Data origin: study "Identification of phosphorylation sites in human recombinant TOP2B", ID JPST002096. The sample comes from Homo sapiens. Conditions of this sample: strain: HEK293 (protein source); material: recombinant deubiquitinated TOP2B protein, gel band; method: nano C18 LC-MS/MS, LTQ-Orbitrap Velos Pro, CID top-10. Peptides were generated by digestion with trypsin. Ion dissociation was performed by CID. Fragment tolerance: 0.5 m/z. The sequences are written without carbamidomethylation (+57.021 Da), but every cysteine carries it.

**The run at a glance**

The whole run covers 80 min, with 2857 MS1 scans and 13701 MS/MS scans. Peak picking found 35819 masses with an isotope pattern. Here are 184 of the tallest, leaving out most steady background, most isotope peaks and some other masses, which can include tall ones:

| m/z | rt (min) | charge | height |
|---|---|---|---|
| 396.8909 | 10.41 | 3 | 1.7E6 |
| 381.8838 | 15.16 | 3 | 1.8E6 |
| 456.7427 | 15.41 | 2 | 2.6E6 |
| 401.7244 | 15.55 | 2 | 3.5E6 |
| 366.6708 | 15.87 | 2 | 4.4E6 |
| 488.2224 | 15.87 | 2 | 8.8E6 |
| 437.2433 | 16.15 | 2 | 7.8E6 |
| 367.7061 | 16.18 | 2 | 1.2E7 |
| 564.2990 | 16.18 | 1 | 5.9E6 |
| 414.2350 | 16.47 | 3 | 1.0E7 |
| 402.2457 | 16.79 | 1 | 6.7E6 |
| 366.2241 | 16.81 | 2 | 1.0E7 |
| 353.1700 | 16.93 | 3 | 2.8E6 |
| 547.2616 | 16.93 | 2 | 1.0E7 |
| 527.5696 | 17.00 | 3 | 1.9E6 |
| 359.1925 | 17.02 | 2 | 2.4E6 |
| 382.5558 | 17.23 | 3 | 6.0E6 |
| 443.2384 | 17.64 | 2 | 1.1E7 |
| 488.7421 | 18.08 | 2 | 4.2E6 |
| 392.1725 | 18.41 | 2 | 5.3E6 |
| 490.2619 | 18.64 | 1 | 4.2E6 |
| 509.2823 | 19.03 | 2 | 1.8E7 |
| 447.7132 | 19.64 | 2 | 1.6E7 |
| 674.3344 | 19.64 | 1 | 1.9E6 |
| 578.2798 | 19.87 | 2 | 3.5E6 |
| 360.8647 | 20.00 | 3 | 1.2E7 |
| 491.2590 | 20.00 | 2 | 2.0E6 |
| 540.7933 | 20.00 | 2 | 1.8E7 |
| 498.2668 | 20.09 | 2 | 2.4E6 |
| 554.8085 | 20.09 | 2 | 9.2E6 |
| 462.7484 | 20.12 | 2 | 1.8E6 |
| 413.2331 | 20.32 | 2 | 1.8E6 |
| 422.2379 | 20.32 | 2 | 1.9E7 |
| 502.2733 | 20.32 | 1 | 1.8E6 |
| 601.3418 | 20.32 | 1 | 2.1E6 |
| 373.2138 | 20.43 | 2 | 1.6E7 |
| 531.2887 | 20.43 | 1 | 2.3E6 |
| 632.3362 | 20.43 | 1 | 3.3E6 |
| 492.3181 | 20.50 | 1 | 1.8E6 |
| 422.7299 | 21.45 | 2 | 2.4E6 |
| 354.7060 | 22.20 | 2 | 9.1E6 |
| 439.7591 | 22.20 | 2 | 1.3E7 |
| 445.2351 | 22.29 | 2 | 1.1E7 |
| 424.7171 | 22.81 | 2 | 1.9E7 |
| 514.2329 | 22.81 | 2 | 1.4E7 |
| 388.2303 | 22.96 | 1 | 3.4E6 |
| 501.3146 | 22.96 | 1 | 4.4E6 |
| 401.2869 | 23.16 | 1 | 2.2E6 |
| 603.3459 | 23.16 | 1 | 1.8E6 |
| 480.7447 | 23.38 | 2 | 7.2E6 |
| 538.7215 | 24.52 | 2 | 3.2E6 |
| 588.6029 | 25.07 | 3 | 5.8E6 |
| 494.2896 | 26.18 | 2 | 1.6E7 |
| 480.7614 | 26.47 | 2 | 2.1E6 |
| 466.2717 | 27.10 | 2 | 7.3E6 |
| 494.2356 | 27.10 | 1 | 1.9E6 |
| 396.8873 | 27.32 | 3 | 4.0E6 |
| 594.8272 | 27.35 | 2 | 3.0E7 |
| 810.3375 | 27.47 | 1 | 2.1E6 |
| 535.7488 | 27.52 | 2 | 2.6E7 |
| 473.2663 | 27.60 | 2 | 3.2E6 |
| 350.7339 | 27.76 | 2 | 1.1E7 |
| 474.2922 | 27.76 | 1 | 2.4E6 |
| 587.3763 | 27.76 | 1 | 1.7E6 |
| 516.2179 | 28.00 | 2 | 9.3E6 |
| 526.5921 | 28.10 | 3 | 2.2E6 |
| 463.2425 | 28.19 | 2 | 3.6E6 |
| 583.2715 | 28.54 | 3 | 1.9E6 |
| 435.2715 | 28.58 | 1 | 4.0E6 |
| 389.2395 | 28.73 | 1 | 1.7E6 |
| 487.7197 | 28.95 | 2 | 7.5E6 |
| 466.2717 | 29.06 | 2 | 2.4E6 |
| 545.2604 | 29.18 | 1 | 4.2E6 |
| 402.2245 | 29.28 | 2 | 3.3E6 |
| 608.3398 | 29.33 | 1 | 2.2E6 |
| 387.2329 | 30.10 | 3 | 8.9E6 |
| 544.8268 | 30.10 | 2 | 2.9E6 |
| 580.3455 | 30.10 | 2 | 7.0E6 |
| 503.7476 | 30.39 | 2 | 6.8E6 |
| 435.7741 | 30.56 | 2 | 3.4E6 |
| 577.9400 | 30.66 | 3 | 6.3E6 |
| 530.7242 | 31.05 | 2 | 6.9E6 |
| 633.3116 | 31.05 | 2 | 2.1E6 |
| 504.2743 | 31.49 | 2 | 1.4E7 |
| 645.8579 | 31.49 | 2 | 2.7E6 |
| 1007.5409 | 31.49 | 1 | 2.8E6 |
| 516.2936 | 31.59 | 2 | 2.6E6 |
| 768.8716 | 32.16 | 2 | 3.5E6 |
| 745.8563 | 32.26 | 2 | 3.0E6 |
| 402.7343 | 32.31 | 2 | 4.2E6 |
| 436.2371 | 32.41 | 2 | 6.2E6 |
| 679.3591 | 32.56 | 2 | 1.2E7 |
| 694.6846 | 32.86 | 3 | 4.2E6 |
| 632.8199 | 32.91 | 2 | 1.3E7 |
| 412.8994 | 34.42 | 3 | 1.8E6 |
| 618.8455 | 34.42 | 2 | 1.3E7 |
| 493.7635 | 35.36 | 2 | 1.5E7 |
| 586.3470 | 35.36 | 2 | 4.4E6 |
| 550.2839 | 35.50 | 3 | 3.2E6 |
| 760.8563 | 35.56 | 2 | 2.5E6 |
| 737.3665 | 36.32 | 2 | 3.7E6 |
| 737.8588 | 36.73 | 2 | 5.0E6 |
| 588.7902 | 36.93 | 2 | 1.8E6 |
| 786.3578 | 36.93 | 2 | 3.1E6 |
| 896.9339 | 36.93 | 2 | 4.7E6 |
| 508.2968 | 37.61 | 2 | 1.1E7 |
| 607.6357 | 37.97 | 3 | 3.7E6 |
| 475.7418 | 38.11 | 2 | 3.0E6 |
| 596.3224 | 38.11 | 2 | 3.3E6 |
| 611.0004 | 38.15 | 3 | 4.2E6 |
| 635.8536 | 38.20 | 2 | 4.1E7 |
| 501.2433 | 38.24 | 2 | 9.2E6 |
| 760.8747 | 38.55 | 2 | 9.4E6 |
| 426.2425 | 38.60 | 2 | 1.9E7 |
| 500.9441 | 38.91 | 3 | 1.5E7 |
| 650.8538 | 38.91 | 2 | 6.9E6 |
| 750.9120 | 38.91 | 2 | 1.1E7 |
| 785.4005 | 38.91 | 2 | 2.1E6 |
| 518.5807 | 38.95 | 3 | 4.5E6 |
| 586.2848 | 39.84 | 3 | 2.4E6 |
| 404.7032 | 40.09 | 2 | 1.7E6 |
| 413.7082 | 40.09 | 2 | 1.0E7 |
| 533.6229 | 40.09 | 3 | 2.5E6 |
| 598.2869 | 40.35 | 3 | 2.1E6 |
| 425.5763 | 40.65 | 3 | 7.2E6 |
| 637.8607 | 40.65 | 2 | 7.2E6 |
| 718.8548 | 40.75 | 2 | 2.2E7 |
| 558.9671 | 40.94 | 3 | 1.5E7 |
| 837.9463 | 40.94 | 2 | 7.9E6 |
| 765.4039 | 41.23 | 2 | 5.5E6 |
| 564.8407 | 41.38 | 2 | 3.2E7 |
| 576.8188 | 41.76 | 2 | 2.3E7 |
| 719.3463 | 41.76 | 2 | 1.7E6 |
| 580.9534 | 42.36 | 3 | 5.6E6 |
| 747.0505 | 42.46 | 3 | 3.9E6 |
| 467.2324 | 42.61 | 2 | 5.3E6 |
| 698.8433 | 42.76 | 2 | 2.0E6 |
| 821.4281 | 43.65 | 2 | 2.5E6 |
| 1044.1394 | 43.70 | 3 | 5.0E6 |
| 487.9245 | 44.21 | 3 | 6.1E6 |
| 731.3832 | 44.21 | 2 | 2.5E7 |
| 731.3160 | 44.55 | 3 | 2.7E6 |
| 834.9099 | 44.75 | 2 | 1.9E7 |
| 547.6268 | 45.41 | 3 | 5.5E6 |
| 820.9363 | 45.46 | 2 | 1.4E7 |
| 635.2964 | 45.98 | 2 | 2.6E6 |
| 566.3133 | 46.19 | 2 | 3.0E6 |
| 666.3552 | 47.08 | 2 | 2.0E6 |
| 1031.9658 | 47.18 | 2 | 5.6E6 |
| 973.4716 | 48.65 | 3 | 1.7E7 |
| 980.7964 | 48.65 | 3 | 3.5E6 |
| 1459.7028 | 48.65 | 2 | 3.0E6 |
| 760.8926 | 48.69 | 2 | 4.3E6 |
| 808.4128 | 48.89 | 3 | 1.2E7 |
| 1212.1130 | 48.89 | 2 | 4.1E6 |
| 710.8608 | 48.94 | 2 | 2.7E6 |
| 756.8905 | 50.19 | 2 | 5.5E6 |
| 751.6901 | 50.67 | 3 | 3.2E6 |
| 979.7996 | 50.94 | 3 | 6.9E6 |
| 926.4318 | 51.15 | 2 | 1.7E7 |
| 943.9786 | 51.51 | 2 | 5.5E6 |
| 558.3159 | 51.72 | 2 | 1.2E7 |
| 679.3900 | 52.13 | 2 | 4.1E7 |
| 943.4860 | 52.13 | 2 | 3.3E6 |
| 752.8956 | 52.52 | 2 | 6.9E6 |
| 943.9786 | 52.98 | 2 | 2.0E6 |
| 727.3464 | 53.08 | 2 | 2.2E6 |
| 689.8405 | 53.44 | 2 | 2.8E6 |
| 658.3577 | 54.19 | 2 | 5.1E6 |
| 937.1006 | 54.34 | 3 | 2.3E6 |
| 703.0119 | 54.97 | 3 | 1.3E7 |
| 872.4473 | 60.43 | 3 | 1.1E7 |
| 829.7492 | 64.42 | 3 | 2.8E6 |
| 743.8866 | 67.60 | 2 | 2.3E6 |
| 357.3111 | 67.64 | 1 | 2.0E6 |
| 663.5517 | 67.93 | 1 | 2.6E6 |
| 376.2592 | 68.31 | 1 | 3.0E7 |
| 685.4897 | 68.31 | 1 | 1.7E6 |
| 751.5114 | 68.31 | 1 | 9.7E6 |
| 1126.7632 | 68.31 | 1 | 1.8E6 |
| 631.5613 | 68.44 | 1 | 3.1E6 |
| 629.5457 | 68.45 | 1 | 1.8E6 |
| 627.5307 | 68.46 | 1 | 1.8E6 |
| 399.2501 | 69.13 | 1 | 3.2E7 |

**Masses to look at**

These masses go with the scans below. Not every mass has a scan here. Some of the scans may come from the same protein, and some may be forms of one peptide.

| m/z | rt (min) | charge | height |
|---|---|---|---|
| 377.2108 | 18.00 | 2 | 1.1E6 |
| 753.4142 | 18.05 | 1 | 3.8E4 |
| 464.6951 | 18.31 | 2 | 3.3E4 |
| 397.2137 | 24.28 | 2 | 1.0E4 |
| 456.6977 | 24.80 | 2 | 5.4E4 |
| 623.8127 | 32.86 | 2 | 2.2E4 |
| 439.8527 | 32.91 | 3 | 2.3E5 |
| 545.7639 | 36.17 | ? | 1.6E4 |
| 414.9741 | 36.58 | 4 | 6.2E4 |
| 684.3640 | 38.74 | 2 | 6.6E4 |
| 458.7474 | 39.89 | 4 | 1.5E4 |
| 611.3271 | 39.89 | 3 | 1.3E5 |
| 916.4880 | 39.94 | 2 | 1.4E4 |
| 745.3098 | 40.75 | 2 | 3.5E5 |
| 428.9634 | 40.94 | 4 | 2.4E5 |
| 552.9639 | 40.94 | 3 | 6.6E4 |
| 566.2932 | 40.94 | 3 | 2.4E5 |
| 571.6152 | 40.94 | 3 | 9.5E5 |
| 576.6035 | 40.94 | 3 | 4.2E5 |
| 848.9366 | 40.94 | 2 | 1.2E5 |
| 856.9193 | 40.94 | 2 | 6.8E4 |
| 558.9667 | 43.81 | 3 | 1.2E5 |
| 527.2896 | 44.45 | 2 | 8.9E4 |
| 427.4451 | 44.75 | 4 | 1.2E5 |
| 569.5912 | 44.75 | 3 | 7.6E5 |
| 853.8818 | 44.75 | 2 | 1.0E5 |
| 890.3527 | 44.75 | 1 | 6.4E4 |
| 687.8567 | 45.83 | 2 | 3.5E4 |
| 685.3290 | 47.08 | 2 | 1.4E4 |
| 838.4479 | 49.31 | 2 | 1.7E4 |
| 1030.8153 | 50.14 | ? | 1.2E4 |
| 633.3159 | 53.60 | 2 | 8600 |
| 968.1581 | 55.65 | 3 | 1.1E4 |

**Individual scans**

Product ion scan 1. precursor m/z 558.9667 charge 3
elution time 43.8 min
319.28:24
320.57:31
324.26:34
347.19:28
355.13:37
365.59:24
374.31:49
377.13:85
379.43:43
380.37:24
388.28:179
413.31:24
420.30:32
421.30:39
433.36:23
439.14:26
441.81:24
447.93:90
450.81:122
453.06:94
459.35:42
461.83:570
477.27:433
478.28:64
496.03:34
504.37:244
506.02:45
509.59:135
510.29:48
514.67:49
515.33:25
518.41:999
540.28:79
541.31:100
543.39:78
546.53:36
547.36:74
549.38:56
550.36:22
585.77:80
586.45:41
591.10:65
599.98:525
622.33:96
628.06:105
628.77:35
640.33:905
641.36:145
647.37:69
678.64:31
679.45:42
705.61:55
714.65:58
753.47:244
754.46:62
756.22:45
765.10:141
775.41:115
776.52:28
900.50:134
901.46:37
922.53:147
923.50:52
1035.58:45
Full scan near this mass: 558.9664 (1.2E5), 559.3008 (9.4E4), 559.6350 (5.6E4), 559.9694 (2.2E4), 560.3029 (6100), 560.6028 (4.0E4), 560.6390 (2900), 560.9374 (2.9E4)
Top hit: LHGLPEQFLYGTATK
ID confidence: 99%
Source protein: DNA topoisomerase 2-beta (TOP2B, Q02880)
Interpreted peaks: 319.28 [y3] | 377.13 [y7++] | 388.28 [b7++] | 420.30 [y4] | 421.30 [b4] | 450.81 [y8++] | 461.83 [b8++] | 477.27 [y5] | 478.28 [y5 13C] | 518.41 [b9++ or b5] | 599.98 [b10++] | 622.33 [y6-H2O] | 628.06 [y11++] | 640.33 [y6] | 641.36 [y6 13C] | 647.37 [b6] | 753.47 [y7] | 754.46 [y7 13C] | 765.10 [b14++] | 775.41 [b7] | 776.52 [b7 13C] | 900.50 [y8] | 901.46 [y8 13C] | 922.53 [b8] | 923.50 [b8 13C] | 1035.58 [b9]

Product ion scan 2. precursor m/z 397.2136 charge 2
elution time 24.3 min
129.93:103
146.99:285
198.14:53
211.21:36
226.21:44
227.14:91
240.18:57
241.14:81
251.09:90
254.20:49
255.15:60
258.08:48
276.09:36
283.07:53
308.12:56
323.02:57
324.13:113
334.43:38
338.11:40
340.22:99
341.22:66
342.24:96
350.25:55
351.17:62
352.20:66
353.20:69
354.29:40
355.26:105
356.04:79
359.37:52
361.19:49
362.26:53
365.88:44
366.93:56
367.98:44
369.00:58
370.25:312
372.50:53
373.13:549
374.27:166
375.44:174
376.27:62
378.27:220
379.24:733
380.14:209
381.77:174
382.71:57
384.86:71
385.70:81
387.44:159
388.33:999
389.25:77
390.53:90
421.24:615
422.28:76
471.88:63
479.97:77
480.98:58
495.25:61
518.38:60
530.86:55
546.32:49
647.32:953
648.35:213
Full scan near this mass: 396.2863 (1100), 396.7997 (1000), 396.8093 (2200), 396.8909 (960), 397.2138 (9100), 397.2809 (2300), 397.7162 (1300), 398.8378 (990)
Against scan 1, the neutral mass is about 881.47 Da lighter. Recurring here: scan 1's b4 and b6. Moved by the same mass, divided by the ion's charge: scan 1's b14++ to 324.13 (b6++ here).
Top hit: LHGLPEQ
ID confidence: 98%
Source protein: DNA topoisomerase 2-beta (TOP2B, Q02880)
Interpreted peaks: 146.99 [y1] | 251.09 [b2] | 258.08 [y2-H2O] | 276.09 [y2] | 308.12 [b3] | 324.13 [b6++] | 373.13 [y3] | 374.27 [y3 13C] | 388.33 [precursor-H2O++] | 421.24 [b4] | 422.28 [b4 13C] | 518.38 [b5] | 647.32 [b6] | 648.35 [b6 13C]

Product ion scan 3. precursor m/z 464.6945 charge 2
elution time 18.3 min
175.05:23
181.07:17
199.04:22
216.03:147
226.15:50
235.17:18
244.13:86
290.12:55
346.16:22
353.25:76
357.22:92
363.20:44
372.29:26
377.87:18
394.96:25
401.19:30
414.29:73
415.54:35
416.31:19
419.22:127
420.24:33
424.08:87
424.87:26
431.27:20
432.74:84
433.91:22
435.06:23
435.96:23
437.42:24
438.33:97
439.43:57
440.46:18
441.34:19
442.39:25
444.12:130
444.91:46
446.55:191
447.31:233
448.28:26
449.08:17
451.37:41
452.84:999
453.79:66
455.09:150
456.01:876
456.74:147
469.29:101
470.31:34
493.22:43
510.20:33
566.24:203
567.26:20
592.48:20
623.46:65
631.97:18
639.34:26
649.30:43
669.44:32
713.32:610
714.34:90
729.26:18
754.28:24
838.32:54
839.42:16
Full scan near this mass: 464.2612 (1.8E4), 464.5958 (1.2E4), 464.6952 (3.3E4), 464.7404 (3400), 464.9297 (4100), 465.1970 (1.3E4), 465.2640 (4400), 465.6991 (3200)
Top hit: TNFM(+15.99)EDR
ID confidence: 99%
Source protein: DNA topoisomerase 2-beta (TOP2B, Q02880) (or a close relative)
Interpreted peaks: 175.05 [y1] | 199.04 [b2-NH3] | 216.03 [b2] | 290.12 [y2] | 346.16 [b3-NH3] | 357.22 [y5++] | 363.20 [b3] | 401.19 [y3-H2O] | 419.22 [y3] | 420.24 [y3 13C] | 456.01 [precursor-H2O++] | 493.22 [b4-NH3] | 510.20 [b4] | 566.24 [y4] | 567.26 [y4 13C] | 639.34 [b5] | 713.32 [y5] | 714.34 [y5 13C] | 754.28 [b6]

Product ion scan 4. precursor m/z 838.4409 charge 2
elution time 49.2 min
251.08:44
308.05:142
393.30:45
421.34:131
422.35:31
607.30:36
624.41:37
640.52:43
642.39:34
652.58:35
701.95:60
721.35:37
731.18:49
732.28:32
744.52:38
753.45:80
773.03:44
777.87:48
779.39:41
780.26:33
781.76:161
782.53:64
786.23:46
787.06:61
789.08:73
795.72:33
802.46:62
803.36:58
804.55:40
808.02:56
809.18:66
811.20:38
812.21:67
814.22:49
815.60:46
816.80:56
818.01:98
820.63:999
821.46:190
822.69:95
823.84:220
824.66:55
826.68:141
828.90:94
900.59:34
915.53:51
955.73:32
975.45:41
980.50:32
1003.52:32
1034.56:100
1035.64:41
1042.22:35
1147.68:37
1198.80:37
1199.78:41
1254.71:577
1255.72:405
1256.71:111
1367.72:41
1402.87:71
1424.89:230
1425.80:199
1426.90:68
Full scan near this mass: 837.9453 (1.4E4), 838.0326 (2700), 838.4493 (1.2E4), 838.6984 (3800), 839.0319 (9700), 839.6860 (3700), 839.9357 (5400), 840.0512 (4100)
Top hit: LHGLPEQFLYGTATK as its M+1 isotope
ID confidence: 75%
Competing matches: LHGLPEQ(+0.98)FLYGTATK 15%
The 1 Da shift has two readings: isotope or deamidation.
Source protein: DNA topoisomerase 2-beta (TOP2B, Q02880)
Interpreted peaks (best match): 251.08 [b2] | 308.05 [b3] | 393.30 [a4] | 421.34 [b4] | 422.35 [b4 13C] | 640.52 [y6] | 753.45 [y7] | 781.76 [y14++] | 828.90 [precursor-H2O++] | 900.59 [y8] | 1035.64 [b9] | 1198.80 [b10] | 1254.71 [y11] | 1367.72 [y12] | 1424.89 [y13] | 1425.80 [y13 13C]

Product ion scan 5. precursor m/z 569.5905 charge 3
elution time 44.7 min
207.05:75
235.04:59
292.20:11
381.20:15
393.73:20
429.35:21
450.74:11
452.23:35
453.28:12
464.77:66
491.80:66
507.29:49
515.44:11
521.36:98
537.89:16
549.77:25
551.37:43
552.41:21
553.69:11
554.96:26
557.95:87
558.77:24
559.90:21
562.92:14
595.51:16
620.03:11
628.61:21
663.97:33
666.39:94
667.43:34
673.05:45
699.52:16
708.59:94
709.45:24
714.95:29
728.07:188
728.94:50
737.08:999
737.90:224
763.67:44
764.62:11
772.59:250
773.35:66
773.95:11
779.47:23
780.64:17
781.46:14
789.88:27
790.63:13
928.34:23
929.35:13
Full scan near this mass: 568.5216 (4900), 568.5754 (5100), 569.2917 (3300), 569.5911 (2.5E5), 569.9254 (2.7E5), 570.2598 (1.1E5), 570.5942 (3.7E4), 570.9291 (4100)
Top hit: YAGPEDDAAITLAFSK, carrying a calcium ion in place of two protons (+37.947 Da) at an undetermined site
ID confidence: 90%
Source protein: DNA topoisomerase 2-beta (TOP2B, Q02880)
Interpreted peaks: 207.05 [a2] | 235.04 [b2] | 429.35 [b8++] | 452.23 [y4] | 453.28 [y4 13C] | 464.77 [b9++] | 521.36 [b10++] | 663.97 [b13++] | 666.39 [y6] | 667.43 [y6 13C] | 708.59 [y13++] | 728.07 [y14-H2O++ or b14-H2O++] | 737.08 [y14++] | 772.59 [y15++] | 779.47 [y7] | 928.34 [b9] | 929.35 [b9 13C]

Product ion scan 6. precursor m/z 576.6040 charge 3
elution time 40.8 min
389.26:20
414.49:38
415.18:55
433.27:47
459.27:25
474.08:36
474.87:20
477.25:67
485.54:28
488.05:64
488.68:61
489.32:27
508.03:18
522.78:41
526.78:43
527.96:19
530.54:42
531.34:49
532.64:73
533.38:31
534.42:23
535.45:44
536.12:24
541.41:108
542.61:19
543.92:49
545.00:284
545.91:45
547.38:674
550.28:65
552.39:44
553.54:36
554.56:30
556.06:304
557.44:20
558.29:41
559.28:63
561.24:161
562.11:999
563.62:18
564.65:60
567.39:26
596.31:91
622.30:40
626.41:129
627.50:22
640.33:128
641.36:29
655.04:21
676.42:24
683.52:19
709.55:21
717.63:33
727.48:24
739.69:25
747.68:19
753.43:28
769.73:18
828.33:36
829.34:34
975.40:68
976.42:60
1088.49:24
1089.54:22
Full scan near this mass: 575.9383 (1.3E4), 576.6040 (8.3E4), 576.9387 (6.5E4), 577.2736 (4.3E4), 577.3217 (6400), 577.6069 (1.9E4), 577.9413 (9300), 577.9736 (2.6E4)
Top hit: unknown

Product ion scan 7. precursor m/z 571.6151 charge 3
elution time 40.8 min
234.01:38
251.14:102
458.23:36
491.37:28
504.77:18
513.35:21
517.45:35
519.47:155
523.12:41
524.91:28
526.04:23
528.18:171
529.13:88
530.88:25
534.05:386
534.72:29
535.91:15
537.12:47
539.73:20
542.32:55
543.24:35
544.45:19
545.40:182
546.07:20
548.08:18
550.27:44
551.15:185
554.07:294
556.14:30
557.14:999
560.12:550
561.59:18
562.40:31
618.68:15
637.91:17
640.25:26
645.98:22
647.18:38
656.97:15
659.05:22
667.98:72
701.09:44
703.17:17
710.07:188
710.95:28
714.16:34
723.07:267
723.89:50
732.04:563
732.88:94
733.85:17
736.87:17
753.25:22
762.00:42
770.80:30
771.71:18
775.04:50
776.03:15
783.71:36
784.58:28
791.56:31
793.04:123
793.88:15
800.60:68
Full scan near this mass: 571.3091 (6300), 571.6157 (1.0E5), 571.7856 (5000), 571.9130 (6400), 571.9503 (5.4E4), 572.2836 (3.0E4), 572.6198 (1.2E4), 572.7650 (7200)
Top hit: LHGLPEQFLYGTATK plus a calcium ion in place of two protons (+37.947 Da), site not determined
ID confidence: 90%
Source protein: DNA topoisomerase 2-beta (TOP2B, Q02880)
Interpreted peaks: 251.14 [b2] | 528.18 [b9-H2O++ or y14-H2O+++] | 534.05 [y14+++] | 640.25 [y6] | 723.07 [y13-H2O++] | 732.04 [y13++] | 800.60 [y14++]

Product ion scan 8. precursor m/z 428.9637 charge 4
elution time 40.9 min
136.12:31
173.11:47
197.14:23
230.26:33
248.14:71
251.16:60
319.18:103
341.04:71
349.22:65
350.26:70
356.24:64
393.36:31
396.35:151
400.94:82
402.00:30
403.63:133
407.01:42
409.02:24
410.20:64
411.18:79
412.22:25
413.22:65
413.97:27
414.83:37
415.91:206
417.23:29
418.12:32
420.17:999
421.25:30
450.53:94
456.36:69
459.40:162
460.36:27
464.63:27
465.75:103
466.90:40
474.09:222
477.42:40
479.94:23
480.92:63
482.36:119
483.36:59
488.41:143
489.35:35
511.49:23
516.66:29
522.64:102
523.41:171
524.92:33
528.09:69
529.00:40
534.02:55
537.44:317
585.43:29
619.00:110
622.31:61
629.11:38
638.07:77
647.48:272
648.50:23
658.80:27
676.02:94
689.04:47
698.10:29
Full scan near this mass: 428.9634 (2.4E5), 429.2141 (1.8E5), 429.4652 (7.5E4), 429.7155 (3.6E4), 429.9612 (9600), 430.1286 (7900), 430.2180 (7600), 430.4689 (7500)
Against scan 1, this peptide measures about 37.95 Da heavier. Recurring here: that scan's y3, y4 and y8++. Shifted by that mass, divided by the ion's charge: scan 1's b10++ to 619.00.
Top hit: LHGLPEQFLYGTATK, carrying a calcium ion in place of two protons (+37.947 Da) at an undetermined site
ID confidence: 90%
Source protein: DNA topoisomerase 2-beta (TOP2B, Q02880)
Interpreted peaks: 136.12 [Y immonium] | 248.14 [y2] | 251.16 [b2] | 319.18 [y3] | 420.17 [y4] | 450.53 [y8++] | 537.44 [b9++] | 619.00 [b10++] | 647.48 [b11++]

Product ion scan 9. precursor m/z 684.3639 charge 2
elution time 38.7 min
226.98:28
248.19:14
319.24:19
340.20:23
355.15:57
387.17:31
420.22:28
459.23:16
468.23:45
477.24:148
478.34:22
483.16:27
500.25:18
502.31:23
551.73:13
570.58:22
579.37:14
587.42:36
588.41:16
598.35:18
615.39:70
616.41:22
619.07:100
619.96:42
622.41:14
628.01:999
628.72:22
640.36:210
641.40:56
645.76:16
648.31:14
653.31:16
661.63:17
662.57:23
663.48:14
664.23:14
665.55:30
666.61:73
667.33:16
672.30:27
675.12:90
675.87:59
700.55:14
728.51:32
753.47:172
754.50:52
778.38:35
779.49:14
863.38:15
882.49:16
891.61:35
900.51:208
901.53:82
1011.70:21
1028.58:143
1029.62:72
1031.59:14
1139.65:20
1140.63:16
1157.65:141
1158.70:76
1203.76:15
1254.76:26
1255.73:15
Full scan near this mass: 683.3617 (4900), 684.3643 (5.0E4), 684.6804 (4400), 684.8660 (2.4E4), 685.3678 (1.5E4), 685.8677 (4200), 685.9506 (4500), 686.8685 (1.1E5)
Relative to scan 1, the neutral mass is about 307.17 Da lighter. Shared peaks include scan 1's y3, y4, y5, y6, y7, y8 and y11++. Shifted by that mass: scan 1's b6 to 340.20 (b3 here), b7 to 468.23 (b4 here), b8 to 615.39 (b5 here), b9 to 728.51 (b6 here).
Top hit: LPEQFLYGTATK
ID confidence: 99%
Source protein: DNA topoisomerase 2-beta (TOP2B, Q02880)
Interpreted peaks: 248.19 [y2] | 319.24 [y3] | 340.20 [b3] | 420.22 [y4] | 468.23 [b4] | 477.24 [y5] | 478.34 [y5 13C] | 587.42 [a5] | 598.35 [b5-NH3] | 615.39 [b5] | 616.41 [b5 13C] | 619.07 [y11-H2O++] | 628.01 [y11++] | 640.36 [y6] | 641.40 [y6 13C] | 675.12 [precursor-H2O++] | 728.51 [b6] | 753.47 [y7] | 754.50 [y7 13C] | 891.61 [b7] | 900.51 [y8] | 901.53 [y8 13C] | 1028.58 [y9] | 1029.62 [y9 13C] | 1031.59 [b9-H2O] | 1139.65 [y10-H2O] | 1157.65 [y10] | 1158.70 [y10 13C] | 1254.76 [y11] | 1255.73 [y11 13C]

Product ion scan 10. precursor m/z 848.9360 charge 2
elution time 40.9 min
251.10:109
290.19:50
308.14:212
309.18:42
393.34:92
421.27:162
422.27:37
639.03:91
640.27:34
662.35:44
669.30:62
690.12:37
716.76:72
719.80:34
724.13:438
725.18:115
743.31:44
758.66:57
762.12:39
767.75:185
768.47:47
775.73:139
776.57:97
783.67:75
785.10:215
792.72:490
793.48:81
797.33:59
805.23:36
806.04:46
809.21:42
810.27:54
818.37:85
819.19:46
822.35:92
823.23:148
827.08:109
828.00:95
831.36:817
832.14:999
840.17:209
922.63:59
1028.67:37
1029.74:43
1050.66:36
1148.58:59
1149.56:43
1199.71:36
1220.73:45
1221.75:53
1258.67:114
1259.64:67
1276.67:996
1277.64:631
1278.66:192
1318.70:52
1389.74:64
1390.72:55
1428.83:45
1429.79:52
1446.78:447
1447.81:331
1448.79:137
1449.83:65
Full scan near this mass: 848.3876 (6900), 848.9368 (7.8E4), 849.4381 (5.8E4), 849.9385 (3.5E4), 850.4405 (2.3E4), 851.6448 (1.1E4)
Against scan 1, this peptide measures about 21.98 Da heavier. Shared peaks include that scan's b4. Moved by the same mass, divided by the ion's charge: that scan's b6 to 669.30, b7 to 797.33, y11++ to 639.03.
Top hit: LHGLPEQFLYGTATK plus a sodium ion in place of a proton (+21.982 Da), site not determined
ID confidence: 90%
Source protein: DNA topoisomerase 2-beta (TOP2B, Q02880)
Interpreted peaks: 251.10 [b2] | 290.19 [b3-H2O] | 308.14 [b3] | 393.34 [a4] | 421.27 [b4] | 422.27 [b4 13C] | 639.03 [y11++] | 669.30 [b6] | 724.13 [y13++] | 792.72 [y14++] | 797.33 [b7] | 840.17 [precursor-H2O++] | 1028.67 [y9] | 1220.73 [b10] | 1258.67 [y11-H2O] | 1276.67 [y11] | 1389.74 [y12] | 1390.72 [y12 13C] | 1428.83 [y13-H2O] | 1429.79 [y13-NH3] | 1446.78 [y13] | 1447.81 [y13 13C]

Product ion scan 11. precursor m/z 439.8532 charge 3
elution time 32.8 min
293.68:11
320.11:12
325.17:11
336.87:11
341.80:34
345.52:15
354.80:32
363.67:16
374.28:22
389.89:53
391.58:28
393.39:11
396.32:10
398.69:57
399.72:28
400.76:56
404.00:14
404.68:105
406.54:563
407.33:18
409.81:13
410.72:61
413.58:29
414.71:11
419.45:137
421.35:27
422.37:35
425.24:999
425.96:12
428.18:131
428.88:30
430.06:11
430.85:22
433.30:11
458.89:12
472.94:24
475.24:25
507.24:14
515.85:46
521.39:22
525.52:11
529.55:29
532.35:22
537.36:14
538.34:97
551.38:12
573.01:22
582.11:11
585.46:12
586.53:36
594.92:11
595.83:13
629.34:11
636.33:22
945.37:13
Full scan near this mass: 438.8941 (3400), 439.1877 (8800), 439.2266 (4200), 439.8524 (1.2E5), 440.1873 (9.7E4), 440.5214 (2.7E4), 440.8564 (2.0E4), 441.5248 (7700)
Top hit: HLTYNDFINK with an iron(III) ion in place of three protons (+52.911 Da) (unlocalised)
ID confidence: 25%
Source protein: DNA topoisomerase 2-beta (TOP2B, Q02880), if the peptide is right
Interpreted peaks: 374.28 [y3] | 472.94 [b7++] | 521.39 [y4]

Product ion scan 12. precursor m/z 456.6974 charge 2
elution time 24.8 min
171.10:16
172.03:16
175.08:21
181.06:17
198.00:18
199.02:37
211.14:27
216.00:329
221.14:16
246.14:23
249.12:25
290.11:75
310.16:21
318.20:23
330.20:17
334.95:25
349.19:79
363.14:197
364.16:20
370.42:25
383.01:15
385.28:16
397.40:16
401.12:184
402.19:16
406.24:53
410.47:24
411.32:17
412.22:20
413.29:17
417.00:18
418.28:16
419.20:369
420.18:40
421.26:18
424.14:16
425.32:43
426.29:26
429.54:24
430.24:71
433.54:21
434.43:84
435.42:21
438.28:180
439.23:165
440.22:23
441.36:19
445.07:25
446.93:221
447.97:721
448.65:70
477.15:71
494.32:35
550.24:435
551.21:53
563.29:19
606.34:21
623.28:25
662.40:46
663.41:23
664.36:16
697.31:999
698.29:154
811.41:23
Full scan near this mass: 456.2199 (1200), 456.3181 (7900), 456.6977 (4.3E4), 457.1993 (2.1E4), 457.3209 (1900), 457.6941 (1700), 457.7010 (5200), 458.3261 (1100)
Against scan 3, this peptide measures about 15.99 Da lighter. The peaks in common include scan 3's b2, b3, y1, y2 and y3. Shifted by that mass, divided by the ion's charge: that scan's b4 to 494.32, b5 to 623.28, y4 to 550.24, y5 to 697.31, y5++ to 349.19.
Top hit: TNFMEDR
ID confidence: 99%
Source protein: DNA topoisomerase 2-beta (TOP2B, Q02880) (or a close relative)
Interpreted peaks: 175.08 [y1] | 199.02 [b2-NH3] | 216.00 [b2] | 290.11 [y2] | 349.19 [y5++] | 363.14 [b3] | 364.16 [b3 13C] | 401.12 [y3-H2O] | 406.24 [y6++] | 419.20 [y3] | 420.18 [y3 13C] | 447.97 [precursor-H2O++] | 477.15 [b4-NH3] | 494.32 [b4] | 550.24 [y4] | 551.21 [y4 13C] | 623.28 [b5] | 697.31 [y5] | 698.29 [y5 13C] | 811.41 [y6]

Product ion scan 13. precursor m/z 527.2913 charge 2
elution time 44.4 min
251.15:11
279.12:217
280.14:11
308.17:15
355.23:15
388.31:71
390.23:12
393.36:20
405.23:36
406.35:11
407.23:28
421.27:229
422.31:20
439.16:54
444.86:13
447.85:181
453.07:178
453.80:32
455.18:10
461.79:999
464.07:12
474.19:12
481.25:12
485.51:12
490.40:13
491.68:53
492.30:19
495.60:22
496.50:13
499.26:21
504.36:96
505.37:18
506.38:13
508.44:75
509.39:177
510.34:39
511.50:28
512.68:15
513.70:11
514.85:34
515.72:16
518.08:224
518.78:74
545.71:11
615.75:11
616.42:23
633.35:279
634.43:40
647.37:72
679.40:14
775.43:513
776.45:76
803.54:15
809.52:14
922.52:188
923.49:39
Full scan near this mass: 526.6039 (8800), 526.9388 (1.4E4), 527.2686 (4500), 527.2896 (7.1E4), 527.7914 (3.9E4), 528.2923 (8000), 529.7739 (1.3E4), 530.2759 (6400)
Against scan 2, the neutral mass is about 260.16 Da heavier. Shared peaks include scan 2's b4 and b6. Shifted by that mass: scan 2's y1 to 407.23 (y3 here), y3 to 633.35 (y5 here).
Top hit: LHGLPEQFL
ID confidence: 99%
Source protein: DNA topoisomerase 2-beta (TOP2B, Q02880)
Interpreted peaks: 279.12 [y2] | 407.23 [y3] | 421.27 [b4] | 422.31 [b4 13C] | 461.79 [b8++ or y8-H2O++] | 616.42 [y5-NH3] | 633.35 [y5] | 634.43 [y5 13C] | 647.37 [b6] | 775.43 [b7] | 776.45 [b7 13C] | 922.52 [b8]

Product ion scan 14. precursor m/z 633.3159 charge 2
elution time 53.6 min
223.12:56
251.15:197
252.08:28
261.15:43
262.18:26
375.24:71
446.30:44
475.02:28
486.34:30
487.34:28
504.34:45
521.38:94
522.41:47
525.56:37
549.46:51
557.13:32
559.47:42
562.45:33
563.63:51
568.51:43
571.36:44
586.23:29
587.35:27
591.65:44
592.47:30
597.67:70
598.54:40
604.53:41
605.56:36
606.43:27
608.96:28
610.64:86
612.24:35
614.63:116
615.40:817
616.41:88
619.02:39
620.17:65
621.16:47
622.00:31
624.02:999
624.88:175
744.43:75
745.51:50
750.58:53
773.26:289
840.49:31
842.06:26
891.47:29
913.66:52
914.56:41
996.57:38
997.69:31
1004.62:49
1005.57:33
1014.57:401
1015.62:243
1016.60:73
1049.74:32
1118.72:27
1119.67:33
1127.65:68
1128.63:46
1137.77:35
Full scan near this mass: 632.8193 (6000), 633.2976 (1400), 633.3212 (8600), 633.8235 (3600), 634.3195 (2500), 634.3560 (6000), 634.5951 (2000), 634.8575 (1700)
Top hit: HLTYNDFINK as its M+1 isotope
ID confidence: 80%
Competing matches: HLTYNDFIN(+0.98)K 10%
The 1 Da shift has two readings: isotope or deamidation.
Source protein: DNA topoisomerase 2-beta (TOP2B, Q02880)
Interpreted peaks (best match): 251.15 [b2] | 261.15 [y2] | 504.34 [y4-NH3] | 521.38 [y4] | 624.02 [precursor-H2O++] | 744.43 [b6] | 891.47 [b7] | 996.57 [y8-H2O] | 1004.62 [b8] | 1005.57 [b8 13C] | 1014.57 [y8] | 1015.62 [y8 13C] | 1118.72 [b9] | 1127.65 [y9] | 1128.63 [y9 13C]

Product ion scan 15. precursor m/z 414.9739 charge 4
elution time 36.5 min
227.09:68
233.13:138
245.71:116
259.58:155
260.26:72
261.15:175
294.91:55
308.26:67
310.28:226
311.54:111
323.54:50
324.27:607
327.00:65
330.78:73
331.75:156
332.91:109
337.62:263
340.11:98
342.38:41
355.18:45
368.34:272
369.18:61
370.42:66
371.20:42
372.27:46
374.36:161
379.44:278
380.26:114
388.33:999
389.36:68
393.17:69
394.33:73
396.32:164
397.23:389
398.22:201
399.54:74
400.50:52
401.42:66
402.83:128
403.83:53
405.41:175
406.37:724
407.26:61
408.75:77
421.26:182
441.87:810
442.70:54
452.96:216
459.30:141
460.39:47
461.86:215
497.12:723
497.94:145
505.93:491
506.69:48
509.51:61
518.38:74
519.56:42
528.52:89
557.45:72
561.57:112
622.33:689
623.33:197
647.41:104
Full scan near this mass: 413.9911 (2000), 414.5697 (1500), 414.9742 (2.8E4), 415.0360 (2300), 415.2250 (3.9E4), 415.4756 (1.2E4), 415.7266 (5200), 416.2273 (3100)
Top hit: LHGLPEQFLYGTAT(-18.01)K
ID confidence: 45%
Competing matches: LHGLPEQFLYGT(-18.01)ATK 40%
The fragments leave the site open.
Source protein: DNA topoisomerase 2-beta (TOP2B, Q02880)
Interpreted peaks (best match): 233.13 [b2-H2O] | 308.26 [b3] | 324.27 [b6++] | 368.34 [y7++] | 388.33 [b7++] | 421.26 [b4] | 441.87 [y8++] | 459.30 [y5] | 460.39 [y5 13C] | 461.86 [b8++] | 505.93 [y9++] | 622.33 [y6] | 623.33 [y6 13C] | 647.41 [b6]

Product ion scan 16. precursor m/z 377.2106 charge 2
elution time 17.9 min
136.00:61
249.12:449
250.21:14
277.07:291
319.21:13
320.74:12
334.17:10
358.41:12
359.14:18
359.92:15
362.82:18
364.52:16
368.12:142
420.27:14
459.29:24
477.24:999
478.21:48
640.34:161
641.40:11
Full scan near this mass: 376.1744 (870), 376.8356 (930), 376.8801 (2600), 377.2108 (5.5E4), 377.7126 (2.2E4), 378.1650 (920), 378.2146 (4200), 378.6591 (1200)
Relative to scan 9, the neutral mass is about 614.31 Da lighter. Shared peaks include that scan's y3, y5 and y6. Moved by the same mass: that scan's b7 to 277.07 (b2 here).
Top hit: LYGTATK
ID confidence: 98%
Source protein: DNA topoisomerase 2-beta (TOP2B, Q02880)
Interpreted peaks: 136.00 [Y immonium] | 249.12 [a2] | 277.07 [b2] | 319.21 [y3] | 368.12 [precursor-H2O++] | 459.29 [y5-H2O] | 477.24 [y5] | 478.21 [y5 13C] | 640.34 [y6] | 641.40 [y6 13C]

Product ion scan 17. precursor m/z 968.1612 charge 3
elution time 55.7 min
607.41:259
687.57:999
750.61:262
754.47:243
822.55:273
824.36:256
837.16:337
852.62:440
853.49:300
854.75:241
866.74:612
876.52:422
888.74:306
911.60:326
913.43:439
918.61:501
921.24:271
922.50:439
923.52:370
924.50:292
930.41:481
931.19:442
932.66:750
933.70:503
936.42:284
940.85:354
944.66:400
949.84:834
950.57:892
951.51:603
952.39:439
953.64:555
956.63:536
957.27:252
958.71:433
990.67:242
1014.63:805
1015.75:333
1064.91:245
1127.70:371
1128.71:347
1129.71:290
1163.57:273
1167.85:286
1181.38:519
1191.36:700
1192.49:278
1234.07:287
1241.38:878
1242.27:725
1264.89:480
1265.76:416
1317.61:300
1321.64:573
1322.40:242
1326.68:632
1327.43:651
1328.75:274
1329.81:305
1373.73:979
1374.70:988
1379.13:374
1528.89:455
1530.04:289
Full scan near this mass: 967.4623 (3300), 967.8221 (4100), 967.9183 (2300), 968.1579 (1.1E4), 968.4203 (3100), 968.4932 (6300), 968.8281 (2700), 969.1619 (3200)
Top hit: LHGLPEQFLYGTAT(-18.01)KHLTYNDFINK
ID confidence: 45%
Competing matches: LHGLPEQFLYGT(-18.01)ATKHLTYNDFINK 35%
The fragments leave the site open.
Source protein: DNA topoisomerase 2-beta (TOP2B, Q02880)
Interpreted peaks (best match): 750.61 [y6 or b20-H2O+++] | 824.36 [y14++] | 888.74 [b16++] | 913.43 [y7] | 922.50 [b8] | 936.42 [b17-H2O++ or b17-NH3++] | 1014.63 [y8] | 1015.75 [y8 13C] | 1064.91 [y18++] | 1127.70 [y9] | 1317.61 [y23-H2O++] | 1321.64 [b23++] | 1326.68 [y23++] | 1379.13 [b24++]

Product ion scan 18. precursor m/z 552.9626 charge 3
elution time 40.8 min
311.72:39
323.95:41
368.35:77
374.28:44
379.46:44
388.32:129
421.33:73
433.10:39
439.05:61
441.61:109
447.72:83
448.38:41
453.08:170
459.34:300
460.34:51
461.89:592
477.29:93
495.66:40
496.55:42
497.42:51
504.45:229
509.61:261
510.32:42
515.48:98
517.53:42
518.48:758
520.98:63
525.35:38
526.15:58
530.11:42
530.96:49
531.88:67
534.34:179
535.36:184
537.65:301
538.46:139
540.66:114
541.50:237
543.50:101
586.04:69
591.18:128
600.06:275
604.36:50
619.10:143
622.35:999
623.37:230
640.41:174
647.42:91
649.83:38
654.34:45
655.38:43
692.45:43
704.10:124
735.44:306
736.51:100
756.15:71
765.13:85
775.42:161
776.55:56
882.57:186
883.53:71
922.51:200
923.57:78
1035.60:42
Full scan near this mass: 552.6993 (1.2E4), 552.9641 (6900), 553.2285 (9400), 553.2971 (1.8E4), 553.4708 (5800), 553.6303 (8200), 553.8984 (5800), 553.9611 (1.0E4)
Top hit: LHGLPEQFLYGTAT(-18.01)K
ID confidence: 45%
Competing matches: LHGLPEQFLYGT(-18.01)ATK 40%
The fragments leave the site open.
Source protein: DNA topoisomerase 2-beta (TOP2B, Q02880)
Interpreted peaks (best match): 311.72 [y6++] | 368.35 [y7++] | 388.32 [b7++] | 421.33 [b4] | 459.34 [y5] | 460.34 [y5 13C] | 461.89 [b8++] | 515.48 [y14+++] | 518.48 [b9++] | 600.06 [b10++] | 604.36 [y6-H2O] | 619.10 [y11++] | 622.35 [y6] | 623.37 [y6 13C] | 647.42 [b6] | 704.10 [y13++] | 735.44 [y7] | 736.51 [y7 13C] | 756.15 [b14++] | 775.42 [b7] | 776.55 [b7 13C] | 882.57 [y8] | 883.53 [y8 13C] | 922.51 [b8] | 923.57 [b8 13C] | 1035.60 [b9]

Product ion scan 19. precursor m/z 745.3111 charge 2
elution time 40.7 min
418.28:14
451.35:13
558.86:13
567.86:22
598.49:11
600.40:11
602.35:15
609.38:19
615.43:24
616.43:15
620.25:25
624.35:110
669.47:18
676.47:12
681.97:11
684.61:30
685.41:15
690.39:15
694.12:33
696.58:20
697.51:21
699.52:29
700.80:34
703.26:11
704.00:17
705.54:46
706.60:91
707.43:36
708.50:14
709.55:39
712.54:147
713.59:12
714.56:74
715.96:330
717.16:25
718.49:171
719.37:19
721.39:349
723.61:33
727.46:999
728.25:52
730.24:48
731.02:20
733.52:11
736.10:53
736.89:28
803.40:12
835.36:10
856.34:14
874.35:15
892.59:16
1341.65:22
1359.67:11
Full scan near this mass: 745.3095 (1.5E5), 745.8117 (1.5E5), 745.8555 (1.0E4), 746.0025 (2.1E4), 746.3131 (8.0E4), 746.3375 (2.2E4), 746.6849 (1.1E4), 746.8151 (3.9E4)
Top hit: ELILFSNSDNER with an iron(III) ion in place of three protons (+52.911 Da); the site is not settled
ID confidence: 40%
Source protein: DNA topoisomerase 2-beta (TOP2B, Q02880) (or a close relative), if the peptide is right
Interpreted peaks: 567.86 [y9++] | 615.43 [y10-H2O++] | 624.35 [y10++]

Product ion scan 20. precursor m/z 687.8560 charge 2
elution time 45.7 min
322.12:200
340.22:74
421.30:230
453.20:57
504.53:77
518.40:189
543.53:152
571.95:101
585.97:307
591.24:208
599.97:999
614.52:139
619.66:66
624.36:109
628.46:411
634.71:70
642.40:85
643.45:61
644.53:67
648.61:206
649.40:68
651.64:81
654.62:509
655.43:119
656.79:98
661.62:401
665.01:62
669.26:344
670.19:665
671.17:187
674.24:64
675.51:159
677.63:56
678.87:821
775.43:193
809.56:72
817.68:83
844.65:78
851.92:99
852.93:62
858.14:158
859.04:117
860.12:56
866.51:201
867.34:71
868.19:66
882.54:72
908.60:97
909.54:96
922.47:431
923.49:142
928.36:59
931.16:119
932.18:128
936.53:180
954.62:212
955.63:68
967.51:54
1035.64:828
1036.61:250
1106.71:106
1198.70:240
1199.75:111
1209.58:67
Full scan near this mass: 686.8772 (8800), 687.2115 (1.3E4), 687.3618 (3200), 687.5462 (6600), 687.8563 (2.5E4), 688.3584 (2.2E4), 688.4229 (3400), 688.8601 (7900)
Compared with scan 1, the neutral mass is about 300.18 Da lighter. Recurring here: that scan's b4, b7, b8, b9 and b10++. Moved by the same mass: that scan's y6 to 340.22 (y3 here), y7 to 453.20 (y4 here).
Top hit: LHGLPEQFLYGT
ID confidence: 99%
Source protein: DNA topoisomerase 2-beta (TOP2B, Q02880)
Interpreted peaks: 322.12 [y3-H2O] | 340.22 [y3] | 421.30 [b4] | 453.20 [y4] | 518.40 [b5] | 599.97 [b10++] | 628.46 [b11++] | 678.87 [precursor-H2O++] | 775.43 [b7] | 922.47 [b8] | 923.49 [b8 13C] | 936.53 [y8-H2O] | 954.62 [y8] | 955.63 [y8 13C] | 1035.64 [b9] | 1036.61 [b9 13C] | 1198.70 [b10] | 1199.75 [b10 13C]

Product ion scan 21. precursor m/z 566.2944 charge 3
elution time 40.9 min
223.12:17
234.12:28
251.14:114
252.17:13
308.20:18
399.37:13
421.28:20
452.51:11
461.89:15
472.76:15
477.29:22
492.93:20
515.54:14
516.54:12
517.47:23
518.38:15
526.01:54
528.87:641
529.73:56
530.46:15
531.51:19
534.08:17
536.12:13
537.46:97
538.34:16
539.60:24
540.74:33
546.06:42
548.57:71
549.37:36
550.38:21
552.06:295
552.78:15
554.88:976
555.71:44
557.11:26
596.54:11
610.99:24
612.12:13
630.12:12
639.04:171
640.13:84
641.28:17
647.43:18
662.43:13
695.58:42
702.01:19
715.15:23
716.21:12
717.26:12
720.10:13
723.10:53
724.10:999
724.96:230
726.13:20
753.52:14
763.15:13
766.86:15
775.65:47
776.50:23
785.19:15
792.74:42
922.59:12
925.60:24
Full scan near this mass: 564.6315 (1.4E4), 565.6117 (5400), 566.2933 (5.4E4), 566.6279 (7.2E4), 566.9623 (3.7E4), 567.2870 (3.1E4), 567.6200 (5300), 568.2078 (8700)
Top hit: unidentified

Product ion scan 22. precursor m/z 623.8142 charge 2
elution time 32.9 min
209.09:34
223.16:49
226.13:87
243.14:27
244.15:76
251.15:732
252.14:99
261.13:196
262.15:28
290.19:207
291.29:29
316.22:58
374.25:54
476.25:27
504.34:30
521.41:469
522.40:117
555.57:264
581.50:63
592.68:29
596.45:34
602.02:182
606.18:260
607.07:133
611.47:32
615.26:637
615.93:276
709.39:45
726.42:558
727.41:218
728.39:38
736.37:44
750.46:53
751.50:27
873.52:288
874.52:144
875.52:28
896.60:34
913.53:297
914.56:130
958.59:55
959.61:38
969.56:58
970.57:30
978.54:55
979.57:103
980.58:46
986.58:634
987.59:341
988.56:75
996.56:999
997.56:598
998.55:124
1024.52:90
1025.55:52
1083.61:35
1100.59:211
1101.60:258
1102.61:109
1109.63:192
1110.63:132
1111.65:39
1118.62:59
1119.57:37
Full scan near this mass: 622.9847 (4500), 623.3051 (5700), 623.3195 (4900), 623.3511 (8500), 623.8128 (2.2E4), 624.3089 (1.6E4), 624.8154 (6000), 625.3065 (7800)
Top hit: HLT(-18.01)YNDFINK
ID confidence: 90%
Source protein: DNA topoisomerase 2-beta (TOP2B, Q02880)
Interpreted peaks: 223.16 [a2] | 243.14 [y2-H2O] | 244.15 [y2-NH3] | 251.15 [b2] | 261.13 [y2] | 316.22 [b3-H2O] | 374.25 [y3] | 504.34 [y4-NH3] | 521.41 [y4] | 522.40 [y4 13C] | 555.57 [y9++] | 611.47 [b5] | 615.26 [precursor-H2O++] | 709.39 [b6-NH3] | 726.42 [b6] | 727.41 [b6 13C] | 750.46 [y6] | 751.50 [y6 13C] | 873.52 [b7] | 874.52 [b7 13C] | 913.53 [y7] | 914.56 [y7 13C] | 958.59 [a8] | 969.56 [b8-NH3] | 970.57 [b8-NH3 13C] | 978.54 [y8-H2O] | 979.57 [y8-NH3] | 980.58 [y8-NH3 13C] | 986.58 [b8] | 987.59 [b8 13C] | 996.56 [y8] | 997.56 [y8 13C] | 1083.61 [b9-NH3] | 1100.59 [b9] | 1109.63 [y9] | 1110.63 [y9 13C]

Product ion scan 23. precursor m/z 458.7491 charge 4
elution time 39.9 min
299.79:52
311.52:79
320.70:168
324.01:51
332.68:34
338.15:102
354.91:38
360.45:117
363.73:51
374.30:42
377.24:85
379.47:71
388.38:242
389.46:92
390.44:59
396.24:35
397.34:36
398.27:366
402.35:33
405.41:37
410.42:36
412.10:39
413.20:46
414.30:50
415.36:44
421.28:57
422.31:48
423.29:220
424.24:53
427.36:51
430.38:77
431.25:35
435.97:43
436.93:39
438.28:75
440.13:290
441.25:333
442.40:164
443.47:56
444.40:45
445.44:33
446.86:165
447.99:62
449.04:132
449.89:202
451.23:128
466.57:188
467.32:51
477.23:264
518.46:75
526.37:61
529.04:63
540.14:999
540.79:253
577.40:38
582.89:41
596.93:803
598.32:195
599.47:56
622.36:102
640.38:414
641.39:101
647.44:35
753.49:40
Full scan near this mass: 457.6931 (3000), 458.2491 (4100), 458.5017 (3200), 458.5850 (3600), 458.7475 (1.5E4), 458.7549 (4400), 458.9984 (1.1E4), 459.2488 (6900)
Relative to scan 1, this peptide measures about 157.09 Da heavier. The peaks in common include scan 1's y5, y6, y7, y7++ and y8++. Shifted by that mass, divided by the ion's charge: scan 1's b8++ to 540.14 (b9++ here).
Top hit: RLHGLPEQ(+0.98)FLYGTATK
ID confidence: 85%
Source protein: DNA topoisomerase 2-beta (TOP2B, Q02880)
Interpreted peaks: 320.70 [y6++] | 377.24 [y7++] | 398.27 [b10+++] | 451.23 [y8++] | 477.23 [y5] | 540.14 [b9++] | 577.40 [b5] | 596.93 [b10++] | 622.36 [y6-H2O] | 640.38 [y6] | 641.39 [y6 13C] | 753.49 [y7]

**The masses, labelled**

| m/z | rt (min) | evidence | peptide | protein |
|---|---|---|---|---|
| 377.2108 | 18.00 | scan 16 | LYGTATK | TOP2B |
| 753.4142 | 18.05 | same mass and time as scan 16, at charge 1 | LYGTATK | TOP2B |
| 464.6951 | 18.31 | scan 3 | TNFM(+15.99)EDR | TOP2B (or a close relative) |
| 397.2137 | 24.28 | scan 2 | LHGLPEQ | TOP2B |
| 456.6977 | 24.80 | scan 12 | TNFMEDR | TOP2B (or a close relative) |
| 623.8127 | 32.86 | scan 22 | HLT(-18.01)YNDFINK | TOP2B |
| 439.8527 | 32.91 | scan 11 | HLTYNDFINK, carrying an iron(III) ion in place of three protons (+52.911 Da) at an undetermined site (only a guess) | TOP2B, if the peptide is right |
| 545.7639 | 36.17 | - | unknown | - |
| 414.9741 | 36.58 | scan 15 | LHGLPEQFLYGTAT(-18.01)K (site uncertain) | TOP2B |
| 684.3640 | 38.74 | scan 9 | LPEQFLYGTATK | TOP2B |
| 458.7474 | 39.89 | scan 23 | RLHGLPEQ(+0.98)FLYGTATK | TOP2B |
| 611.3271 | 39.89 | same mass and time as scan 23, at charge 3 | RLHGLPEQ(+0.98)FLYGTATK | TOP2B |
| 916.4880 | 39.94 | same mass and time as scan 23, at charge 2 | RLHGLPEQ(+0.98)FLYGTATK | TOP2B |
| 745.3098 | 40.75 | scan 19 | ELILFSNSDNER plus an iron(III) ion in place of three protons (+52.911 Da), site not determined (only a guess) | TOP2B (or a close relative), if the peptide is right |
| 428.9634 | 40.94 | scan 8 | LHGLPEQFLYGTATK with a calcium ion in place of two protons (+37.947 Da) (unlocalised) | TOP2B |
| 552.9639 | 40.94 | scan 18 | LHGLPEQFLYGTAT(-18.01)K (site uncertain) | TOP2B |
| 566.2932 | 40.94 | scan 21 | unknown | - |
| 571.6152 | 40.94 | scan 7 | LHGLPEQFLYGTATK with a calcium ion in place of two protons (+37.947 Da) (unlocalised) | TOP2B |
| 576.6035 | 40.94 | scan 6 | unknown | - |
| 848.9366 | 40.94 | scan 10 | LHGLPEQFLYGTATK plus a sodium ion in place of a proton (+21.982 Da), site not determined | TOP2B |
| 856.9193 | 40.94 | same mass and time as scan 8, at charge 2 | LHGLPEQFLYGTATK, carrying a calcium ion in place of two protons (+37.947 Da) at an undetermined site | TOP2B |
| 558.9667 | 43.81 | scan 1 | LHGLPEQFLYGTATK | TOP2B |
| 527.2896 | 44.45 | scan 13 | LHGLPEQFL | TOP2B |
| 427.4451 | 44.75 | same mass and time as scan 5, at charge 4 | YAGPEDDAAITLAFSK with a calcium ion in place of two protons (+37.947 Da) (unlocalised) | TOP2B |
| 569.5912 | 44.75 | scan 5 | YAGPEDDAAITLAFSK with a calcium ion in place of two protons (+37.947 Da); the site is not settled | TOP2B |
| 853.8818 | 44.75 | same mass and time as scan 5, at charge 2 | YAGPEDDAAITLAFSK and a calcium ion in place of two protons (+37.947 Da), position not fixed by the fragments | TOP2B |
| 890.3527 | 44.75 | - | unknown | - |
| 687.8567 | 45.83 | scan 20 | LHGLPEQFLYGT | TOP2B |
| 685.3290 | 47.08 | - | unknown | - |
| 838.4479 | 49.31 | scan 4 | LHGLPEQFLYGTATK as its M+1 isotope (uncertain) | TOP2B |
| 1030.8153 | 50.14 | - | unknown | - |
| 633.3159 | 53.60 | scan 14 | HLTYNDFINK as its M+1 isotope (uncertain) | TOP2B |
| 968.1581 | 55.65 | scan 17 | LHGLPEQFLYGTAT(-18.01)KHLTYNDFINK (site uncertain) | TOP2B |

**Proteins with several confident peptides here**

- Scans 1, 2, 3, 4, 5, 7, 8, 9, 10, 12, 13, 14, 15, 16, 17, 18, 20, 22 and 23: 11 peptides of DNA topoisomerase 2-beta (TOP2B, Q02880). These scans cover residues 661-676, 687-693 and 697-722 of its 1626 residues. 1 of the peptides could also come from a close relative. Scans 11 and 19 may belong here too.